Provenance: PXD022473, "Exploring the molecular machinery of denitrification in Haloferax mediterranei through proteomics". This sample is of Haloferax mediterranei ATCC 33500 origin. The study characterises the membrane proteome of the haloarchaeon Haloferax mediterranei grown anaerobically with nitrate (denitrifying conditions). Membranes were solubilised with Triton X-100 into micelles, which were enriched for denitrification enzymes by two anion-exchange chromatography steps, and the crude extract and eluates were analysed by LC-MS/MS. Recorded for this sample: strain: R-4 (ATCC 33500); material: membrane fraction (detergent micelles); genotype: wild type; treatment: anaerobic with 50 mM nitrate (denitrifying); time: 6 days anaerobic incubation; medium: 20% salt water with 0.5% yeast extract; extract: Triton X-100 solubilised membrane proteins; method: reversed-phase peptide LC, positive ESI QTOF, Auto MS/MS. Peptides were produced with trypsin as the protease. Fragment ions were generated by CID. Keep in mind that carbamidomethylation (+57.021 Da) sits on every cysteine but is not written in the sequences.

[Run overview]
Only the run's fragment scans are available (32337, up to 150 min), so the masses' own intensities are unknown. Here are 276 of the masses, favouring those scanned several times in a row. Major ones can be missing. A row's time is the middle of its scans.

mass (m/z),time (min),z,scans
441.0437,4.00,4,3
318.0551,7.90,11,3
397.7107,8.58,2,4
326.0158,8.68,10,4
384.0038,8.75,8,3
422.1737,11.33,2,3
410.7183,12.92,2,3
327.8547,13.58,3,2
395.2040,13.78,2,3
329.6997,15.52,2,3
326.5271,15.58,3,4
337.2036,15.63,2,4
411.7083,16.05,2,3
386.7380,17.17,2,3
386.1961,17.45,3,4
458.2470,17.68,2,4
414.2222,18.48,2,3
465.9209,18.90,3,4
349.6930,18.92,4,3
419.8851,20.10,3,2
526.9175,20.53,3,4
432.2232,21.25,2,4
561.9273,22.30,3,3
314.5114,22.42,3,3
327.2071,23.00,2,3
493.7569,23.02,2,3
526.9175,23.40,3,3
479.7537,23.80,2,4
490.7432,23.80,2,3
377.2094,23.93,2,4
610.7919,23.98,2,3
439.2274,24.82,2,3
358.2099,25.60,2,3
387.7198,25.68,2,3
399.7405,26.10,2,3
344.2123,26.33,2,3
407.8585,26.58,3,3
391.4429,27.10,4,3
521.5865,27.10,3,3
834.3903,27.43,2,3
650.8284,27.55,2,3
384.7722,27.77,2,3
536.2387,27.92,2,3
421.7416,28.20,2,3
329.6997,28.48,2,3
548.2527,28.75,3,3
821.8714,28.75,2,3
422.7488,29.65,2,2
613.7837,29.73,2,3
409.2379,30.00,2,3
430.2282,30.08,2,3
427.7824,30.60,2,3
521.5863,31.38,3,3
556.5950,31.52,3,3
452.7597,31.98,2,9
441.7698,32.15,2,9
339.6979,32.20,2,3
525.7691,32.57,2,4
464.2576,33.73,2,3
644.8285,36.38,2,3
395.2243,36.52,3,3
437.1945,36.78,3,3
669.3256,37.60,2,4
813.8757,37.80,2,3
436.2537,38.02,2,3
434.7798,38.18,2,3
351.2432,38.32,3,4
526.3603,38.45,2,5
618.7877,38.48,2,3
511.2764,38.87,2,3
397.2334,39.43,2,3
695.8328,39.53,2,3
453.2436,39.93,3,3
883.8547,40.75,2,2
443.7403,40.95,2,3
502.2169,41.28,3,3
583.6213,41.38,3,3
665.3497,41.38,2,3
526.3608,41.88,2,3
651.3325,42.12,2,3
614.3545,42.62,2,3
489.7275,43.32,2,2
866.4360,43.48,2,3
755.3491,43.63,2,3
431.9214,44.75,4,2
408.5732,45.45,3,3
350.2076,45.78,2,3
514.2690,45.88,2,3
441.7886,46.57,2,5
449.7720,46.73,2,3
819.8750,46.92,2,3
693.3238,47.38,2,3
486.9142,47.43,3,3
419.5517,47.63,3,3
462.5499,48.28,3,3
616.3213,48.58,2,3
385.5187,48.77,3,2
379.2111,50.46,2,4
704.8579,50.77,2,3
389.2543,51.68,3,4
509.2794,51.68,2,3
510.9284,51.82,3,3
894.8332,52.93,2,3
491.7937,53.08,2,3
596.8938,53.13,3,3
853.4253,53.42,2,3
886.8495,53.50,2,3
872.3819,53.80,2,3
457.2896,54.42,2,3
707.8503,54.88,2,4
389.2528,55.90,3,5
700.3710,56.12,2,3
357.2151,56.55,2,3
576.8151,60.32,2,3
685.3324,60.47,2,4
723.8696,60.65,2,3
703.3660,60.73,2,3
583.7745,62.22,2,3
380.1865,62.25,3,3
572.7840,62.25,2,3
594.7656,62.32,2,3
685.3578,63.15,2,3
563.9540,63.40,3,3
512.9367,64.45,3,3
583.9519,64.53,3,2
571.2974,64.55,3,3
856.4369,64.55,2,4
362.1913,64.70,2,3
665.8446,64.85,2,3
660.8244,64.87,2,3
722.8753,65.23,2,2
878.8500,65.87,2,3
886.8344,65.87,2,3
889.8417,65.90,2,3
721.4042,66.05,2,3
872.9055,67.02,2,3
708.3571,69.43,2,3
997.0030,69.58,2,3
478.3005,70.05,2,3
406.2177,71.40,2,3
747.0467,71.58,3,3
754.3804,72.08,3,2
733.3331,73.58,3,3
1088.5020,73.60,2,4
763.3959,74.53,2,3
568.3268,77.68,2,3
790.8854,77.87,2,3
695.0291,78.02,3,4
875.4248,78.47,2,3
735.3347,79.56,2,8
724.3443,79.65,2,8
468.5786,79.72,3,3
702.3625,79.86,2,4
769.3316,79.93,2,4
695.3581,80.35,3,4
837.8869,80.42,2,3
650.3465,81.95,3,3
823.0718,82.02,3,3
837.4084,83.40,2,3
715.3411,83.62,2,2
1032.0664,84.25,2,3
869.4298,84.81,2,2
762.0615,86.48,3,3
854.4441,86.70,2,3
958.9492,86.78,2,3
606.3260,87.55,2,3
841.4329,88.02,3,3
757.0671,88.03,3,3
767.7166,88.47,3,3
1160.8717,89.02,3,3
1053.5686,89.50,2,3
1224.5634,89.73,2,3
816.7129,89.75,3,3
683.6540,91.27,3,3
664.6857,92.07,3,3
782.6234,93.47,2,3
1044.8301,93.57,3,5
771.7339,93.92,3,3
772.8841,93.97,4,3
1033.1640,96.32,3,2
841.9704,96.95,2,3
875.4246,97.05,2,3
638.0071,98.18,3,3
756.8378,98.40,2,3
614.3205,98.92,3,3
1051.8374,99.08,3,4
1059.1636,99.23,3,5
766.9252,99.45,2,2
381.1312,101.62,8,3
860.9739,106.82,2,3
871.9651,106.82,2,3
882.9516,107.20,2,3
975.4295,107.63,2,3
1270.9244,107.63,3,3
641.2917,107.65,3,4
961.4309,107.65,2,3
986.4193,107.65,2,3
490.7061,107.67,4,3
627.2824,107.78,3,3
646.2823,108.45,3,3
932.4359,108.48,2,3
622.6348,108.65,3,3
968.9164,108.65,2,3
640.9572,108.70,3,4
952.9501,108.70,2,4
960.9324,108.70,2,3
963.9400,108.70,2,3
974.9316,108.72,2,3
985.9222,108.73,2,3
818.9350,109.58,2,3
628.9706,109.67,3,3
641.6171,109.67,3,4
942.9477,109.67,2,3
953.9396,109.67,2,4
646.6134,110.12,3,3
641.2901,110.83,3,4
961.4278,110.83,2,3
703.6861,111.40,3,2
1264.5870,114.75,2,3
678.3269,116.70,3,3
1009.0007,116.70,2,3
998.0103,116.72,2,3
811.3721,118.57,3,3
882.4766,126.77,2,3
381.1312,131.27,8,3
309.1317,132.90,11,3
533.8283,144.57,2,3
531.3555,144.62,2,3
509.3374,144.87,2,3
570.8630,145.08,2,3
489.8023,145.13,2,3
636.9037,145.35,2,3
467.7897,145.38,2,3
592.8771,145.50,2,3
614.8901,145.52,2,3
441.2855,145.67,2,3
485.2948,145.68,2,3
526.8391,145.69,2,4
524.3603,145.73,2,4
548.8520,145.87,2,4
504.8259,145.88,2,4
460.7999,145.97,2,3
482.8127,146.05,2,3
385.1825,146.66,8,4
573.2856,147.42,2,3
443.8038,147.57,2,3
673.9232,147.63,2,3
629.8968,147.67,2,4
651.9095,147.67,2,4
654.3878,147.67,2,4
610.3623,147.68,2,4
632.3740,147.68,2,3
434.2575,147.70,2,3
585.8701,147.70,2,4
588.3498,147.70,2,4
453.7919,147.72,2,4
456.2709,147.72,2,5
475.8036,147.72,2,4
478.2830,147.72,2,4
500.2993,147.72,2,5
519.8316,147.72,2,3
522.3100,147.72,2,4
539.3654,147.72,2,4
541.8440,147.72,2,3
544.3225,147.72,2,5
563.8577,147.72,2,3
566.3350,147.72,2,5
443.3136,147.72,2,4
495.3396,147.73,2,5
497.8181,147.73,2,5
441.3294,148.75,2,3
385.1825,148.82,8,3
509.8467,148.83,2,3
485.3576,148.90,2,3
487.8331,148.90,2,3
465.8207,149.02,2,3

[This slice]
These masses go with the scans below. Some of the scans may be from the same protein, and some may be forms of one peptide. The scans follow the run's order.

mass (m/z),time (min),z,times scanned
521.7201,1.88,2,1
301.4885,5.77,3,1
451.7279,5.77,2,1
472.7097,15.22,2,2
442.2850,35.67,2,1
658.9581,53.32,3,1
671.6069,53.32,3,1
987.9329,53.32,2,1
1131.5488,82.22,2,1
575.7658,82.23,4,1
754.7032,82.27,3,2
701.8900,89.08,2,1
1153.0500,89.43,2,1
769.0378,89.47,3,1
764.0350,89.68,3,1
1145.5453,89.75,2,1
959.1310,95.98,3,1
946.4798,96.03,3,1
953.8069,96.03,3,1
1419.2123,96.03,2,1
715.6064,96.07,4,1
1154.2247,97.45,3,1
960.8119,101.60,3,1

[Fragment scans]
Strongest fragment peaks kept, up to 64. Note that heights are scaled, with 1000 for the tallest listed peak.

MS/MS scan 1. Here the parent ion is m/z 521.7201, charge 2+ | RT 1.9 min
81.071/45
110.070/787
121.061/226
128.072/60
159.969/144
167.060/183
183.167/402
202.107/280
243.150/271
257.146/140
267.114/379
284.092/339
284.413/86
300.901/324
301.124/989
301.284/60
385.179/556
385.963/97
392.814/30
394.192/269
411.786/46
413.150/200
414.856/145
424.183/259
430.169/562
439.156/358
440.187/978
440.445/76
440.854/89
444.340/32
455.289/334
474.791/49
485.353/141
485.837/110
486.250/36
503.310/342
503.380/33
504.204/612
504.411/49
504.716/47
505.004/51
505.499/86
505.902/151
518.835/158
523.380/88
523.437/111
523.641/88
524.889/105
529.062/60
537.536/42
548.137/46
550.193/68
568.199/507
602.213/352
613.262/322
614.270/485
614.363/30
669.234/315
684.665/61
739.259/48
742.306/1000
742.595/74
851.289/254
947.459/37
Peak annotations:
110.07	immonium H
301.12	b2
424.18	y3-17
430.17	b3
439.16	int(HEGD)
440.19	y7(2+)
602.21	b5
613.26	y5
739.26	b6
742.31	y6
Suggested sequence: YHEGDHER, probable, 90%
Protein: Cytochrome B (norB, I3R6L7)

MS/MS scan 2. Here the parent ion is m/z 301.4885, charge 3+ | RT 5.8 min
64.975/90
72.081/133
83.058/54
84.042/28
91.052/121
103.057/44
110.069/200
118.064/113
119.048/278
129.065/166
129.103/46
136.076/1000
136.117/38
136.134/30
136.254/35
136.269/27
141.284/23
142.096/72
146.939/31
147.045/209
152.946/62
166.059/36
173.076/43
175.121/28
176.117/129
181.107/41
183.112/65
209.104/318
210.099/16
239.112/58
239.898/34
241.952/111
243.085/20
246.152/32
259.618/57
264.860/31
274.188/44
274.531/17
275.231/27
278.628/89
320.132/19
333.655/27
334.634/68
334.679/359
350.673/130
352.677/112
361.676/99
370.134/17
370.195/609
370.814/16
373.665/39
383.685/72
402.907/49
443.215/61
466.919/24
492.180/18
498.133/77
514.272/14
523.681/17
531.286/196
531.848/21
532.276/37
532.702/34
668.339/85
Peak annotations:
72.08	immonium V
110.07	immonium H
136.08	immonium Y
175.12	y1
181.11	int(AH-28)
209.10	int(AH)
274.19	y2
334.68	y5(2+)
361.68	y6-17(2+)
370.20	y6(2+)
531.29	y4
668.34	y5
Suggested sequence: YAHEQVR, probable, 95%
Protein: Cytochrome B (norB, I3R6L7)

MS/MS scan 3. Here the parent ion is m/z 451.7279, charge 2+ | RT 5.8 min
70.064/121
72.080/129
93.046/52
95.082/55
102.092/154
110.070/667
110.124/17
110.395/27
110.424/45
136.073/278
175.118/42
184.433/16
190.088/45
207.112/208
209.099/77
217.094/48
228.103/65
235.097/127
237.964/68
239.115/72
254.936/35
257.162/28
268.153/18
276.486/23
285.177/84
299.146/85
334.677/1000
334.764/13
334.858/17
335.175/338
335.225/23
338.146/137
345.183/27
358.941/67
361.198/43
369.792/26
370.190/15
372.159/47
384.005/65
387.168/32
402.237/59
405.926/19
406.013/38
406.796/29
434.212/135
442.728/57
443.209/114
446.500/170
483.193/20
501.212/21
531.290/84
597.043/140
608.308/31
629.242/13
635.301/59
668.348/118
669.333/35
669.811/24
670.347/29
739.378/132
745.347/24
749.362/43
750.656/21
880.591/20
Same neutral mass as scan 2, at another charge and at about the same time. Shared peaks include scan 2's y1, y4, y5, y5(2+) and y6(2+).
Peak annotations:
72.08	immonium V
110.07	immonium H
136.07	immonium Y
175.12	y1
207.11	a2
217.09	b2-18
257.16	y2-17
334.68	y5(2+)
338.15	int(AHE)
370.19	y6(2+)
442.73	prec-18(2+)
443.21	prec-17(2+)
483.19	b4-18
501.21	b4
531.29	y4
668.35	y5
739.38	y6
Suggested sequence: YAHEQVR, probable, 95%
Protein: Cytochrome B (norB, I3R6L7)

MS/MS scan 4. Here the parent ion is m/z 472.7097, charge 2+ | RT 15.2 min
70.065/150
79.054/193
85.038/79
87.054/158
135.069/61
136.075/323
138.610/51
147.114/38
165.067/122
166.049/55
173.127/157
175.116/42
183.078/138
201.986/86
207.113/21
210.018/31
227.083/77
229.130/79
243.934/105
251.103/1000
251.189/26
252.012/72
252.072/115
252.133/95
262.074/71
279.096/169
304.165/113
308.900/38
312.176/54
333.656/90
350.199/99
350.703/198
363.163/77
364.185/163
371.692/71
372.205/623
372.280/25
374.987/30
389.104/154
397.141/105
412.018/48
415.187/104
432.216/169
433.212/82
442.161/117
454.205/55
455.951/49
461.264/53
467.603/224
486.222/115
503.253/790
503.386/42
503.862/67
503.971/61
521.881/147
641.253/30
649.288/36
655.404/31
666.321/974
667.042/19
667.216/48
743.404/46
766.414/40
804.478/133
Peak annotations:
136.08	immonium Y
175.12	y1
251.10	a2
252.13	y4(2+)
279.10	b2
304.17	y2
333.66	y5(2+)
363.16	int(YAQ)
415.19	y3-17
432.22	y3
442.16	b3
486.22	y4-17
503.25	y4
641.25	b5
649.29	y5-17
666.32	y5
Suggested sequence: DYYAQER, secure, 99%
Protein: Cytochrome B (norB, I3R6L7)

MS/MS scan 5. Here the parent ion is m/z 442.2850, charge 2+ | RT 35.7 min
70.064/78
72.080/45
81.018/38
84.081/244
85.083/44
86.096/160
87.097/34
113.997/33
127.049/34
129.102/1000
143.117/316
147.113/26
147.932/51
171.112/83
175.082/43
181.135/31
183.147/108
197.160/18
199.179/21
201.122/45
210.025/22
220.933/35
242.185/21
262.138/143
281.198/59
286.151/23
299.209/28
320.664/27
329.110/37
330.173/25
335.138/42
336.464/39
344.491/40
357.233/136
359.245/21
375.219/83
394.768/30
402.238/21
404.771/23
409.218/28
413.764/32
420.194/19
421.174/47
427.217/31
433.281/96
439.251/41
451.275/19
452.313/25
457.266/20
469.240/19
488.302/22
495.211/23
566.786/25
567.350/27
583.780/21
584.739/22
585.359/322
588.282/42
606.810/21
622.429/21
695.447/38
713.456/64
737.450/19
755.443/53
Peak annotations:
70.06	immonium P
84.08	immonium K-17
85.08	immonium K-17 M+1
86.10	immonium L/I
87.10	immonium L/I M+1
129.10	y1-18
143.12	a2
147.11	y1
171.11	b2
262.14	y2
281.20	b3-18
299.21	b3
357.23	y6(2+)
375.22	y3
404.77	y7-18(2+)
433.28	prec-18(2+)
439.25	int(PLLD)
488.30	y4
567.35	y5-18
585.36	y5
622.43	b6
695.45	y6-18
713.46	y6
737.45	b7
Suggested sequence: GLKPLLDK, secure, 99%
Protein: Cytochrome B (norB, I3R6L7)

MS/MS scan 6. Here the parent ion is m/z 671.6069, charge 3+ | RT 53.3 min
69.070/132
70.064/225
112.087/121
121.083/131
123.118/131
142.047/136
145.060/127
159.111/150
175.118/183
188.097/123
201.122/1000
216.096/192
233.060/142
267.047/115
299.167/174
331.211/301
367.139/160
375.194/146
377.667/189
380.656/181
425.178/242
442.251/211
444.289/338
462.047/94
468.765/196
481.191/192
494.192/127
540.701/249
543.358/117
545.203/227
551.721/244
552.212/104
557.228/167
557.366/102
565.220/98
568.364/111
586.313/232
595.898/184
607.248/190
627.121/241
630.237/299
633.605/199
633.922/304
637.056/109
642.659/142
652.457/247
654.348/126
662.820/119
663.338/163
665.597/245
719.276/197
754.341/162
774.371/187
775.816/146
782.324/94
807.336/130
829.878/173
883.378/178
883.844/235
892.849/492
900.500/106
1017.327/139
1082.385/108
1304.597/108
Peak annotations:
112.09	immonium R-17
175.12	y1
201.12	a2
299.17	int(GGAI)
375.19	y3
377.67	y6(2+)
665.60	prec-18(3+)
754.34	y6
807.34	y15-18(2+)
883.38	y7
883.84	y16-18(2+)
892.85	y16(2+)
1017.33	b10
Suggested sequence: DLDGTYEGGAIEYSEAER plus a calcium ion in place of two protons (+37.947 Da), site not determined, uncertain, 40%
Protein: Cytochrome B (norB, I3R6L7), if the peptide is right

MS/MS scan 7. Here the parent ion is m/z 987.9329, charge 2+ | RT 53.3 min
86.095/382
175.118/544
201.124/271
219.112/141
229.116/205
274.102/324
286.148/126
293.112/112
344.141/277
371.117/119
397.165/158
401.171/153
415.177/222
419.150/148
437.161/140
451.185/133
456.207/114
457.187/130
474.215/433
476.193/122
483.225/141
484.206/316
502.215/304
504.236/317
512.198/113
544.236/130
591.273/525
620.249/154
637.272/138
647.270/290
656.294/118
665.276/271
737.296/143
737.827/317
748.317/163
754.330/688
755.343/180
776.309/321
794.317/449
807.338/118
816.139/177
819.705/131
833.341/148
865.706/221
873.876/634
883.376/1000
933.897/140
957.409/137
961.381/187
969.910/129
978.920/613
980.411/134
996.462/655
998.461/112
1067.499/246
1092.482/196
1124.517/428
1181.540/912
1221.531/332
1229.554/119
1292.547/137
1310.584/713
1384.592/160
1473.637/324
Peak annotations:
86.10	immonium L/I
175.12	y1
201.12	a2
229.12	b2
274.10	int(DGT)
286.15	y2-18
293.11	int(YE)
344.14	b3
401.17	b4
451.19	int(GTYE)
474.22	a5
484.21	b5-18
502.22	b5
504.24	y4
591.27	y5
647.27	b6-18
665.28	b6
737.30	y6-17
754.33	y6
776.31	b7-18
794.32	b7
833.34	b8-18
873.88	y16(2+)
883.38	y7
961.38	b10-18
978.92	prec-18(2+)
996.46	y8
1067.50	y9
1092.48	b11
1124.52	y10
1181.54	y11
1221.53	b12
1310.58	y12
1384.59	b13
1473.64	y13
Suggested sequence: DLDGTYEGGAIEYSEAER, secure, 99%
Protein: Cytochrome B (norB, I3R6L7)

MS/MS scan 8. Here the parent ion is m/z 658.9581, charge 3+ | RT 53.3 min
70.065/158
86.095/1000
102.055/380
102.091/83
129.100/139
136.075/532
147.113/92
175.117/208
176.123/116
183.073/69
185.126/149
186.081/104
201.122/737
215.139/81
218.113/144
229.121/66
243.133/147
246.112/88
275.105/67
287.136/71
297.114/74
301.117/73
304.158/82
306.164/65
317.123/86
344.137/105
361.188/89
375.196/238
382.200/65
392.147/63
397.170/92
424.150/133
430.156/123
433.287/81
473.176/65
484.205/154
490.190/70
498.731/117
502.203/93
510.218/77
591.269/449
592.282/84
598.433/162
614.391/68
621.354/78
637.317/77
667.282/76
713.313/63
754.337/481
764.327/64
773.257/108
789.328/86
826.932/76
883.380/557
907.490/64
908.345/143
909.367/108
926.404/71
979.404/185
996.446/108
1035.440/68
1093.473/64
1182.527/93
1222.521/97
Same neutral mass as scan 7, at another charge and at about the same time. The peaks in common include that scan's b2, b3, b5, y1, y5, y6, y7 and y8.
Peak annotations:
86.10	immonium L/I
102.06	immonium E
136.08	immonium Y
175.12	y1
185.13	int(AI)
201.12	a2
215.14	int(IE-28)
229.12	b2
243.13	int(IE)
287.14	y2-17
304.16	y2
344.14	b3
375.20	y3
484.21	b5-18
498.73	y8(2+)
502.20	b5
591.27	y5
754.34	y6
883.38	y7
908.35	b9
979.40	b10
996.45	y8
Suggested sequence: DLDGTYEGGAIEYSEAER, probable, 90%
Protein: Cytochrome B (norB, I3R6L7)

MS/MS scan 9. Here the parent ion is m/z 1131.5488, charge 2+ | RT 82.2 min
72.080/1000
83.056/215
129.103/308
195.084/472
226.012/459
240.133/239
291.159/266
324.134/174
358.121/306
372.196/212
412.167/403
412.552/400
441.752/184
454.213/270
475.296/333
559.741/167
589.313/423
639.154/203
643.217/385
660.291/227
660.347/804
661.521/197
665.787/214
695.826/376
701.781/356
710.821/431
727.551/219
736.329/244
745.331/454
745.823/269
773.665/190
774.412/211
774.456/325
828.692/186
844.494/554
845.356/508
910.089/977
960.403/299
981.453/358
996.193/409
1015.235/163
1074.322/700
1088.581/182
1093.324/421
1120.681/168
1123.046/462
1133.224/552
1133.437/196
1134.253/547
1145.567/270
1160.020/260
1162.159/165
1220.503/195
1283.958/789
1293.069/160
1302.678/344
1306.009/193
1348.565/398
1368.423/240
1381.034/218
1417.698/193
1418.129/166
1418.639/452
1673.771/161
Peak annotations:
72.08	immonium V
129.10	y1-18
324.13	b3
559.74	b11(2+)
589.31	y5
660.35	y6
665.79	b13-17(2+)
736.33	b15-18(2+)
745.33	b15(2+)
844.49	y8
960.40	b9
1123.05	prec-17(2+)
1302.68	y13
1417.70	y14
1418.64	b14
1673.77	b17
Suggested sequence: HGESYSALDSATQAAIADVVEK, probable, 90%
Protein: Cytochrome B (norB, I3R6L7)

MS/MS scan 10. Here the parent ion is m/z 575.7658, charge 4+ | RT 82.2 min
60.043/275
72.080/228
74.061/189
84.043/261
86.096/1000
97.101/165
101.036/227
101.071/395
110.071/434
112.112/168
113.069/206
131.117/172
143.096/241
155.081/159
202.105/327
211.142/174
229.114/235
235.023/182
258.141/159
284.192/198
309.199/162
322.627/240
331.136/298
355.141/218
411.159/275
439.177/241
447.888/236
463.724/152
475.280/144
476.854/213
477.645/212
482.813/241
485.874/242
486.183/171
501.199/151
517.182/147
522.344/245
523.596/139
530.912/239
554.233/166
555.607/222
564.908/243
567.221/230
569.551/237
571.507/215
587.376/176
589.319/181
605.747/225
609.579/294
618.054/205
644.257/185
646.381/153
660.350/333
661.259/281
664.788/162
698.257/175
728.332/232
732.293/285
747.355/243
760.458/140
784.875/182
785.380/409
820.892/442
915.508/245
Peak annotations:
60.04	immonium S
72.08	immonium V
74.06	y1(2+)
84.04	immonium E-18
86.10	immonium L/I
101.07	immonium Q
110.07	immonium H
258.14	y2-18
331.14	b6(2+)
411.16	b4
571.51	prec-17(4+)
589.32	y5
660.35	y6
661.26	b6
728.33	y14(2+)
732.29	b7
784.88	y15(2+)
915.51	y9
Suggested sequence: HGESYSALDSATQAAIADVVEK and a calcium ion in place of two protons (+37.947 Da), position not fixed by the fragments, outside chance, 25%
Protein: Cytochrome B (norB, I3R6L7), if the peptide is right

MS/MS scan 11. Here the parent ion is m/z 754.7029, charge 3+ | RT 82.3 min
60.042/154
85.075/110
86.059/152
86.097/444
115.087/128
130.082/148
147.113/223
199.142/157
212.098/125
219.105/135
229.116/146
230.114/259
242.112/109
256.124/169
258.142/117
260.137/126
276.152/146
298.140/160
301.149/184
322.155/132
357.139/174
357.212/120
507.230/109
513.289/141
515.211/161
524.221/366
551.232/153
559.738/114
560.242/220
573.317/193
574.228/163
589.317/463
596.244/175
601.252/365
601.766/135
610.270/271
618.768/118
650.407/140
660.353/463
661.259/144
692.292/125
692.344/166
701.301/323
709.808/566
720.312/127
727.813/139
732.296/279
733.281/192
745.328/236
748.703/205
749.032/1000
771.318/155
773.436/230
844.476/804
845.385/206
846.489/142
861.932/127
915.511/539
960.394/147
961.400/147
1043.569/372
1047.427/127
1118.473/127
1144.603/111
Same neutral mass as scan 9, in a different charge state and at about the same time. The peaks in common include that scan's b9, b11(2+), b15(2+), y5, y6 and y8.
Peak annotations:
86.10	immonium L/I
147.11	y1
199.14	int(VV)
229.12	int(LD)
230.11	int(TQ)
258.14	y2-18
276.15	y2
301.15	int(ATQ)
357.21	y3-18
513.29	y10-18(2+)
515.21	b10-18(2+)
524.22	b10(2+)
559.74	b11(2+)
574.23	b5
589.32	y5
601.25	b12-18(2+)
610.27	b12(2+)
660.35	y6
661.26	b6
701.30	b14-17(2+)
709.81	b14(2+)
732.30	b7
745.33	b15(2+)
748.70	prec-18(3+)
749.03	prec-17(3+)
773.44	y7
844.48	y8
845.39	b8
915.51	y9
960.39	b9
961.40	b9 M+1
1043.57	y10
1047.43	b10
1118.47	b11
1144.60	y11
Suggested sequence: HGESYSALDSATQAAIADVVEK, secure, 99%
Protein: Cytochrome B (norB, I3R6L7)

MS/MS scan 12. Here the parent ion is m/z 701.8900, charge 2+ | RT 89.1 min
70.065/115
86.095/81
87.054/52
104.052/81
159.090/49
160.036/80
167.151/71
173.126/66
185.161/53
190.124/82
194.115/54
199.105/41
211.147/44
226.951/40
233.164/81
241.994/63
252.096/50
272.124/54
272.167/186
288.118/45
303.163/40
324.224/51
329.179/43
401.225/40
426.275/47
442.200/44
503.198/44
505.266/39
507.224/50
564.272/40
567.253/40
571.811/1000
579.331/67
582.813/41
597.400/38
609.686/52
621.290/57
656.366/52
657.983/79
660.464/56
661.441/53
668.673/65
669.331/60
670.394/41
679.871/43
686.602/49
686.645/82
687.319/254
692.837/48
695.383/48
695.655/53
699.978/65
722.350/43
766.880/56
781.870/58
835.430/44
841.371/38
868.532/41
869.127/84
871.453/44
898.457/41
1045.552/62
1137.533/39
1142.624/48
Peak annotations:
70.07	immonium P
86.10	immonium L/I
233.16	a2
272.17	y2
324.22	int(PLL)
564.27	y4
571.81	y10(2+)
621.29	y5
722.35	y6
835.43	y7
1045.55	y9
1142.62	y10
Suggested sequence: FLPPLLTGYEPR, secure, 99%
Protein: Cytochrome B (norB, I3R6L7)

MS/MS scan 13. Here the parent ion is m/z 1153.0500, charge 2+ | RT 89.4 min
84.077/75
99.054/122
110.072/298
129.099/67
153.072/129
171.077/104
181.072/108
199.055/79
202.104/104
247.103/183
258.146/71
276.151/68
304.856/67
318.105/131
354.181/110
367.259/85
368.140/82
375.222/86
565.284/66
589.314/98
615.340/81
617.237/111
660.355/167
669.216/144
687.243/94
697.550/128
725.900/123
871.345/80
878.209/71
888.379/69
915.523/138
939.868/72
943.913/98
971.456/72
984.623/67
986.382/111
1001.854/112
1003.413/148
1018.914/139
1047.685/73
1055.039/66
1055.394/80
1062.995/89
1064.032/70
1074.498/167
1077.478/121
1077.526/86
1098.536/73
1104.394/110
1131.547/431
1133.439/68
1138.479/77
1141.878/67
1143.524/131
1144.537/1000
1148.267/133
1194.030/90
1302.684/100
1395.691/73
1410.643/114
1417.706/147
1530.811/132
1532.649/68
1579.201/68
Against scan 11, this peptide measures about 43.00 Da heavier. Recurring here: that scan's y2, y5, y6 and y9. Moved by the same mass: scan 11's b5 to 617.24, b8 to 888.38, b9 to 1003.41.
Peak annotations:
110.07	immonium H
181.07	b1
258.15	y2-18
276.15	y2
375.22	y3
589.31	y5
617.24	b5
660.36	y6
888.38	b8
915.52	y9
1003.41	b9
1144.54	prec-17(2+)
1302.68	y13
1417.71	y14
1530.81	y15
1532.65	b15
Suggested sequence: (+43.01)-HGESYSALDSATQAAIADVVEK, probable, 85%
Protein: Cytochrome B (norB, I3R6L7)

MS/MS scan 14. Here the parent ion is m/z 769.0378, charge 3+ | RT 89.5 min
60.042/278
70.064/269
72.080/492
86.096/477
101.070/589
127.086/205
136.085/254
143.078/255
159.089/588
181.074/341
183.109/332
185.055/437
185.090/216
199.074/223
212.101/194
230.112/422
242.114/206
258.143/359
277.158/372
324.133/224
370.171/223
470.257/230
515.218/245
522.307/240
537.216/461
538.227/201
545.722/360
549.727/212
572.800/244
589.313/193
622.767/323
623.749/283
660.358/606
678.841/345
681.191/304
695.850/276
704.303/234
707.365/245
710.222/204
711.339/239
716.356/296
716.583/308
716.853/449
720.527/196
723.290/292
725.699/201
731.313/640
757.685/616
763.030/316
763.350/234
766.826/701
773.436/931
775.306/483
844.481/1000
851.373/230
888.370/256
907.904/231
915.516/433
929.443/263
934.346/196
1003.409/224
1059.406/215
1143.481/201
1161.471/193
Same neutral mass and time as scan 13, whose b8, b9, y5, y6 and y9 recur. So this is probably the same peptide, although on its own this scan gives no match.
Peak annotations: none
Suggested sequence: not identified

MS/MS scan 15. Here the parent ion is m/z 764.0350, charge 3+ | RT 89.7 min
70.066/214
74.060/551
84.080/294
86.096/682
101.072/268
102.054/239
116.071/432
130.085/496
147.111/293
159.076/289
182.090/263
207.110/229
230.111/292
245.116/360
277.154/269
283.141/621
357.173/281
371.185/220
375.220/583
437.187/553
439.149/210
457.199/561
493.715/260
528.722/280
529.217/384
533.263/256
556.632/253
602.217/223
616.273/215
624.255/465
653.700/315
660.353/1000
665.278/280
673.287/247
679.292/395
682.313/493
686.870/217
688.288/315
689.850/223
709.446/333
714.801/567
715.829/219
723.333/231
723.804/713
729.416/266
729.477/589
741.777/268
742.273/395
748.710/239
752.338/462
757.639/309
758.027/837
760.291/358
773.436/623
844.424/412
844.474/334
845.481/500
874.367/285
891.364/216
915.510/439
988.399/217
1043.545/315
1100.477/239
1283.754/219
Peak annotations:
74.06	y1(2+)
84.08	immonium K-17
86.10	immonium L/I
101.07	immonium Q
102.05	immonium E
130.09	y1-17
147.11	y1
159.08	int(SA)
230.11	int(TQ)
375.22	y3
437.19	b8(2+)
439.15	b4
529.22	b10-18(2+)
602.22	b5
624.26	b12(2+)
660.35	y6
688.29	b13(2+)
714.80	b14-18(2+)
723.80	b14(2+)
742.27	b7-18
758.03	prec-18(3+)
760.29	b7
773.44	y7
844.47	y8
915.51	y9
988.40	b9
Suggested sequence: HGES(+27.99)YSALDSATQAAIADVVEK, uncertain, 45%; alternatively (+27.99)-HGESYSALDSATQAAIADVVEK, outside chance, 35%
The peaks do not settle the modification site.
Protein: Cytochrome B (norB, I3R6L7), if the peptide is right

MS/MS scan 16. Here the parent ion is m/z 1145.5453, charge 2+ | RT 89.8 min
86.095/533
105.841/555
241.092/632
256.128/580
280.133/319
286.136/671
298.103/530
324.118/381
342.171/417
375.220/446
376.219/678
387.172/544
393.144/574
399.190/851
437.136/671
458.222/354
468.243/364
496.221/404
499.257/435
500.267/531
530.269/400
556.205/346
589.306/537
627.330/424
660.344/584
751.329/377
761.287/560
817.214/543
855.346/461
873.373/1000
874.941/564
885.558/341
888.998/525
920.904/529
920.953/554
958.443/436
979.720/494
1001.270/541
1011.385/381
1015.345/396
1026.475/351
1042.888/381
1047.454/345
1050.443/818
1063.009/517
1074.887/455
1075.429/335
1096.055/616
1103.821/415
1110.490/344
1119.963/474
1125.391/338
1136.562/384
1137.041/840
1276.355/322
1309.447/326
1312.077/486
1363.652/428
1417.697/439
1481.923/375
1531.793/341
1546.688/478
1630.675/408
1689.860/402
Peak annotations: none
Suggested sequence: not identified

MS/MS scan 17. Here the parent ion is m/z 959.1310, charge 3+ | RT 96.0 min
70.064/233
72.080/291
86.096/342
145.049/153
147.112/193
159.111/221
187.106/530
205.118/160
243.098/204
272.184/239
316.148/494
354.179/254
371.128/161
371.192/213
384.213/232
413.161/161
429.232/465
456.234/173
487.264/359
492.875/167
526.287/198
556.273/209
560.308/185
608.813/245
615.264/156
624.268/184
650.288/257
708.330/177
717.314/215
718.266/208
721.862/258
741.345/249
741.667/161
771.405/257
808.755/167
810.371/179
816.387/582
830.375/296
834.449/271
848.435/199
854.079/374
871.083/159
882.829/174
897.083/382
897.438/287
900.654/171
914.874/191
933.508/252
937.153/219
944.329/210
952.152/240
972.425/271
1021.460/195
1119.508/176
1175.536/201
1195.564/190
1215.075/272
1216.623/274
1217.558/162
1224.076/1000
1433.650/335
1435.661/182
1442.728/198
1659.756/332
Peak annotations:
70.06	immonium P
72.08	immonium V
86.10	immonium L/I
159.11	a2
187.11	b2
316.15	b3
371.19	int(AEGI)
429.23	b4
487.26	y4
526.29	b5
608.81	y11(2+)
721.86	y13(2+)
771.41	y14(2+)
834.45	y7
854.08	y24(3+)
933.51	y8
1175.54	y22(2+)
1215.08	y23-18(2+)
1216.62	y11
1224.08	y23(2+)
1433.65	b14
1442.73	y13
1659.76	b16
Suggested sequence: SVELPEPSAEGISVPEPGEVSIFPSQR plus a calcium ion in place of two protons (+37.947 Da), site not determined, uncertain, 40%
Protein: Cytochrome B (norB, I3R6L7), if the peptide is right

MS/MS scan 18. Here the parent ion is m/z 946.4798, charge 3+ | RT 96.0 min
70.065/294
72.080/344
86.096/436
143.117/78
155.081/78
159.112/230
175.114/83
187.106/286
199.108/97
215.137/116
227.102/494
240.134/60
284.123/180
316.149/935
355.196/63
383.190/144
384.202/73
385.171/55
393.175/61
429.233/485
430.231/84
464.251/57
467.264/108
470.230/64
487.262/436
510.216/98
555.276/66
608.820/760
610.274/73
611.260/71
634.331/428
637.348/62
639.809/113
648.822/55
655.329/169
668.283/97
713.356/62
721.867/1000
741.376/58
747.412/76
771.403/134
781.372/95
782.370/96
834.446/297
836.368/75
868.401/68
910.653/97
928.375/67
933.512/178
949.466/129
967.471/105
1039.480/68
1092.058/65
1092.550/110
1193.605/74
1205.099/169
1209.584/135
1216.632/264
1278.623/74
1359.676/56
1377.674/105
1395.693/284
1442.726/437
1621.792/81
Peak annotations:
70.07	immonium P
72.08	immonium V
86.10	immonium L/I
155.08	int(PG)
159.11	a2
187.11	b2
199.11	int(PE-28)
227.10	int(PE)
284.12	int(EPG)
316.15	b3
383.19	int(PGEV)
385.17	int(EPSA)
429.23	b4
467.26	y8(2+)
470.23	y4-17
487.26	y4
510.22	int(PEPGE)
555.28	int(PSAEGI)
608.82	y11(2+)
634.33	y5
655.33	b6
713.36	y13-17(2+)
721.87	y13(2+)
747.41	y6
771.40	y14(2+)
834.45	y7
933.51	y8
1039.48	b10
1092.06	y21(2+)
1092.55	y21(2+) M+1
1205.10	y23(2+)
1209.58	b12
1216.63	y11
1278.62	b13-18
1377.67	b14-18
1395.69	b14
1442.73	y13
1621.79	b16
Suggested sequence: SVELPEPSAEGISVPEPGEVSIFPSQR, secure, 99%
Protein: Cytochrome B (norB, I3R6L7)

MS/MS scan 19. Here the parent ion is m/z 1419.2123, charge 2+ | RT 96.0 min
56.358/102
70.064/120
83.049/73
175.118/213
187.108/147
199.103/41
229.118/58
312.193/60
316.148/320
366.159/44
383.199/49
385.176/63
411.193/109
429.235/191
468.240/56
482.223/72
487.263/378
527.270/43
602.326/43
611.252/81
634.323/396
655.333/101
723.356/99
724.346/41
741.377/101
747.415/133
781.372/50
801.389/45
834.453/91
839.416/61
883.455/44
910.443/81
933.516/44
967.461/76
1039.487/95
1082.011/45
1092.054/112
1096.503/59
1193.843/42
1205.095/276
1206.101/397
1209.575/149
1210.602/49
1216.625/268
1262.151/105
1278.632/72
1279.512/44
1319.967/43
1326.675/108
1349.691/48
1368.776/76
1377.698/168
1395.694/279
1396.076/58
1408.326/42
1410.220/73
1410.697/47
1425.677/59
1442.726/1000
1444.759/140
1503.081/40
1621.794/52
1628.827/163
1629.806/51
Same neutral mass as scan 18, at another charge and at about the same time. The peaks in common include that scan's y5, y6, y7, y8, y11, y13, y21(2+) and y23(2+).
Peak annotations:
70.06	immonium P
175.12	y1
187.11	b2
229.12	int(VE)
316.15	b3
429.24	b4
482.22	int(PEPSA)
487.26	y4
634.32	y5
655.33	b6
747.42	y6
834.45	y7
839.42	b8
910.44	b9
933.52	y8
1039.49	b10
1092.05	y21(2+)
1096.50	b11
1205.10	y23(2+)
1216.63	y11
1278.63	b13-18
1377.70	b14-18
1395.69	b14
1410.22	prec-18(2+)
1410.70	prec-17(2+)
1425.68	y13-17
1442.73	y13
1621.79	b16
1628.83	y15
Suggested sequence: SVELPEPSAEGISVPEPGEVSIFPSQR, secure, 99%
Protein: Cytochrome B (norB, I3R6L7)

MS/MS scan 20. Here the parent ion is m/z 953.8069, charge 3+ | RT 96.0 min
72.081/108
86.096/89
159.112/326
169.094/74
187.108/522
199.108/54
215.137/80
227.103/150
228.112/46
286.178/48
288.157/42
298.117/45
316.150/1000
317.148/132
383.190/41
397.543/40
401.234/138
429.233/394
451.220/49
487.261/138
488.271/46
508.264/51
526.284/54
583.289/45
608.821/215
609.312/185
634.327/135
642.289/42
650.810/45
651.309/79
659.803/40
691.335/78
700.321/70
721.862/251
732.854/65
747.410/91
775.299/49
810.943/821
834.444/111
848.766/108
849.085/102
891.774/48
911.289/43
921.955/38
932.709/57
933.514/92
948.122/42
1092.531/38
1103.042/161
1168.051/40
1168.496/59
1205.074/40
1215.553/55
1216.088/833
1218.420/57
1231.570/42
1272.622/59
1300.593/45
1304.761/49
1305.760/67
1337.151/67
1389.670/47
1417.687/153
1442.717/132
Compared with scan 18, this peptide measures about 21.98 Da heavier. Recurring here: scan 18's y4, y5, y6, y7, y8, y11(2+), y13 and y13(2+). Shifted by that mass, divided by the ion's charge: that scan's b12 to 1231.57, b14 to 1417.69, y21(2+) to 1103.04, y23(2+) to 1216.09.
Peak annotations:
72.08	immonium V
86.10	immonium L/I
159.11	a2
187.11	b2
199.11	int(PE-28)
227.10	int(PE)
288.16	a3
316.15	b3
383.19	int(PGEV)
429.23	b4
487.26	y4
526.28	b5
608.82	y11(2+)
634.33	y5
721.86	y13(2+)
747.41	y6
834.44	y7
891.77	y25(3+)
933.51	y8
948.12	prec-17(3+)
1103.04	y21(2+)
1216.09	y23(2+)
1231.57	b12
1272.62	y24(2+)
1300.59	b13-18
1337.15	y25(2+)
1417.69	b14
1442.72	y13
Suggested sequence: SVELPEPSAEGISVPEPGEVSIFPSQR with a sodium ion in place of a proton (+21.982 Da); the site is not settled, probable, 90%
Protein: Cytochrome B (norB, I3R6L7)

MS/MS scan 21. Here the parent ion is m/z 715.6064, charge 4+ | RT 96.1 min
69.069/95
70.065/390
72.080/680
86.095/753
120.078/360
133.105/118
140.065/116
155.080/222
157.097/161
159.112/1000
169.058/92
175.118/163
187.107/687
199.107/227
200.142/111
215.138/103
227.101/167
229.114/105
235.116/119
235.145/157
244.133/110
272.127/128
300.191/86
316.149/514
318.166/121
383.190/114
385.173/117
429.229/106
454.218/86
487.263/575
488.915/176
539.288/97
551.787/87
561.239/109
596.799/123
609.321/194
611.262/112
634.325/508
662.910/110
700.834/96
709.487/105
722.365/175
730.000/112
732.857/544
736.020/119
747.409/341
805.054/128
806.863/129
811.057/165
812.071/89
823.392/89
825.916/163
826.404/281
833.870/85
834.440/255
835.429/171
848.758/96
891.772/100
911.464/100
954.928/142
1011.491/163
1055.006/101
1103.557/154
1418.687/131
Peak annotations:
70.07	immonium P
72.08	immonium V
86.10	immonium L/I
120.08	immonium F
155.08	int(PG)
159.11	a2
175.12	y1
187.11	b2
199.11	int(PE-28)
227.10	int(PE)
244.13	y4(2+)
300.19	int(ISV)
316.15	b3
383.19	int(PGEV)
429.23	b4
487.26	y4
551.79	y10-17(2+)
611.26	int(PEPSAE)
634.33	y5
732.86	y13(2+)
747.41	y6
825.92	y15(2+)
834.44	y7
Suggested sequence: SVELPEPSAEGISVPEPGEVSIFPSQR and a sodium ion in place of a proton (+21.982 Da), position not fixed by the fragments, uncertain, 40%
Protein: Cytochrome B (norB, I3R6L7), if the peptide is right

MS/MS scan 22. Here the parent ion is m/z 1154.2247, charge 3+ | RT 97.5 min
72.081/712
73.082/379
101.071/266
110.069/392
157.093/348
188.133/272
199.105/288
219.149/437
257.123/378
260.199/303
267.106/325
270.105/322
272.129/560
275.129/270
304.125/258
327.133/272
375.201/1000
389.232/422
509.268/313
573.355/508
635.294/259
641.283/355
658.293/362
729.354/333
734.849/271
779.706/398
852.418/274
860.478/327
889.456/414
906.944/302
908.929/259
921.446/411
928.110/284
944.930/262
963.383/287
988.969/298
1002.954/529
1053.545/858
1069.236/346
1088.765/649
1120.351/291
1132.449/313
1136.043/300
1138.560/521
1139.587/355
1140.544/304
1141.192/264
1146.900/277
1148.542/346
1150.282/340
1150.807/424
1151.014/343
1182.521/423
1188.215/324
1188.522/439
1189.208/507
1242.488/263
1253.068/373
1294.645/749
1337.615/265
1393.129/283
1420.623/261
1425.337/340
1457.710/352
Peak annotations:
72.08	immonium V
101.07	immonium Q
110.07	immonium H
219.15	a2
260.20	y2
375.20	b3
389.23	y3
573.36	y5
658.29	b6-17
729.35	y13(2+)
860.48	y8
1138.56	y10
1294.65	y12
1457.71	y13
Suggested sequence: VFQQN(+0.98)GLMNHGSILGNGAYYGVDYTADALELK via the M+1 peak, uncertain, 45%; alternatively VFQQNGLMNHGSILGN(+0.98)GAYYGVDYTADALELK via the M+1 peak, outside chance, 35%; alternatively VFQQNGLMN(+0.98)HGSILGNGAYYGVDYTADALELK via the M+1 peak, outside chance, 5%
Protein: Cytochrome B (norB, I3R6L7)

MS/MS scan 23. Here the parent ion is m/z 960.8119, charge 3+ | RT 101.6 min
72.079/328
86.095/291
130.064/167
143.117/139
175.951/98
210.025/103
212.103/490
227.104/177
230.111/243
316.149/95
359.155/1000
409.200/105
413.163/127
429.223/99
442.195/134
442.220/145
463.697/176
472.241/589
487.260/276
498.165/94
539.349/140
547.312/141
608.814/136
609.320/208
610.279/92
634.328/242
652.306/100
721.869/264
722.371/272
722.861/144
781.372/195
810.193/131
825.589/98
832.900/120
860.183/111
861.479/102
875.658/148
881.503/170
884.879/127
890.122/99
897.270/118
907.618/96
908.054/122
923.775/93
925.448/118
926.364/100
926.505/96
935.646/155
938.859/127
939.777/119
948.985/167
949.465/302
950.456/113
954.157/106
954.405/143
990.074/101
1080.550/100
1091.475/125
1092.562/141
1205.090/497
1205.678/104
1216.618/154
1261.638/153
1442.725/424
Peak annotations:
72.08	immonium V
86.10	immonium L/I
212.10	b2-18
227.10	int(PE)
230.11	b2
316.15	int(EVS)
359.16	b3
413.16	int(EPGE)
472.24	b4
487.26	y4
608.81	y11(2+)
634.33	y5
721.87	y13(2+)
722.37	y13(2+) M+1
1205.09	y23(2+)
1216.62	y11
1261.64	y24(2+)
1442.73	y13
Suggested sequence: (+43.01)-SVELPEPSAEGISVPEPGEVSIFPSQR, uncertain, 40%
Protein: Cytochrome B (norB, I3R6L7), if the peptide is right

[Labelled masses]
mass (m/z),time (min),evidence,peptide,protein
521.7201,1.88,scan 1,YHEGDHER,norB
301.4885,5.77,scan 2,YAHEQVR,norB
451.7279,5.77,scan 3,YAHEQVR,norB
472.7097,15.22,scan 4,DYYAQER,norB
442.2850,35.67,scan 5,GLKPLLDK,norB
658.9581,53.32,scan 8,DLDGTYEGGAIEYSEAER,norB
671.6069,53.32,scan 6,"DLDGTYEGGAIEYSEAER and a calcium ion in place of two protons (+37.947 Da), position not fixed by the fragments (only a guess)","norB, if the peptide is right"
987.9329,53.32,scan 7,DLDGTYEGGAIEYSEAER,norB
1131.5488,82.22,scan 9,HGESYSALDSATQAAIADVVEK,norB
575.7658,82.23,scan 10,"HGESYSALDSATQAAIADVVEK, carrying a calcium ion in place of two protons (+37.947 Da) at an undetermined site (only a guess)","norB, if the peptide is right"
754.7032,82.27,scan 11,HGESYSALDSATQAAIADVVEK,norB
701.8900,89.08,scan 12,FLPPLLTGYEPR,norB
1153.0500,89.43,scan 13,(+43.01)-HGESYSALDSATQAAIADVVEK,norB
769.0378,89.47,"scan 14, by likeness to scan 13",(+43.01)-HGESYSALDSATQAAIADVVEK,norB
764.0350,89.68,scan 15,HGES(+27.99)YSALDSATQAAIADVVEK (only a guess),"norB, if the peptide is right"
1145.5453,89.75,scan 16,unlabelled,-
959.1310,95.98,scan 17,"SVELPEPSAEGISVPEPGEVSIFPSQR and a calcium ion in place of two protons (+37.947 Da), position not fixed by the fragments (only a guess)","norB, if the peptide is right"
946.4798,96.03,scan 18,SVELPEPSAEGISVPEPGEVSIFPSQR,norB
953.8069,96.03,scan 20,SVELPEPSAEGISVPEPGEVSIFPSQR with a sodium ion in place of a proton (+21.982 Da) (unlocalised),norB
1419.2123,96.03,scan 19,SVELPEPSAEGISVPEPGEVSIFPSQR,norB
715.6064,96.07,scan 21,SVELPEPSAEGISVPEPGEVSIFPSQR + a sodium ion in place of a proton (+21.982 Da) (site open) (only a guess),"norB, if the peptide is right"
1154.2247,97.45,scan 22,VFQQN(+0.98)GLMNHGSILGNGAYYGVDYTADALELK via the M+1 peak (uncertain),norB
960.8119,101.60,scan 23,(+43.01)-SVELPEPSAEGISVPEPGEVSIFPSQR (only a guess),"norB, if the peptide is right"

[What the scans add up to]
- Scans 1, 2, 3, 4, 5, 7, 8, 9, 11, 12, 13, 18, 19, 20 and 22: 9 peptides of Cytochrome B (norB, I3R6L7). These scans cover residues 61-92, 98-151, 158-165, 245-271, 346-357 and 429-436 of its 761 residues. Scans 6, 10, 15, 17, 21 and 23 may belong here too.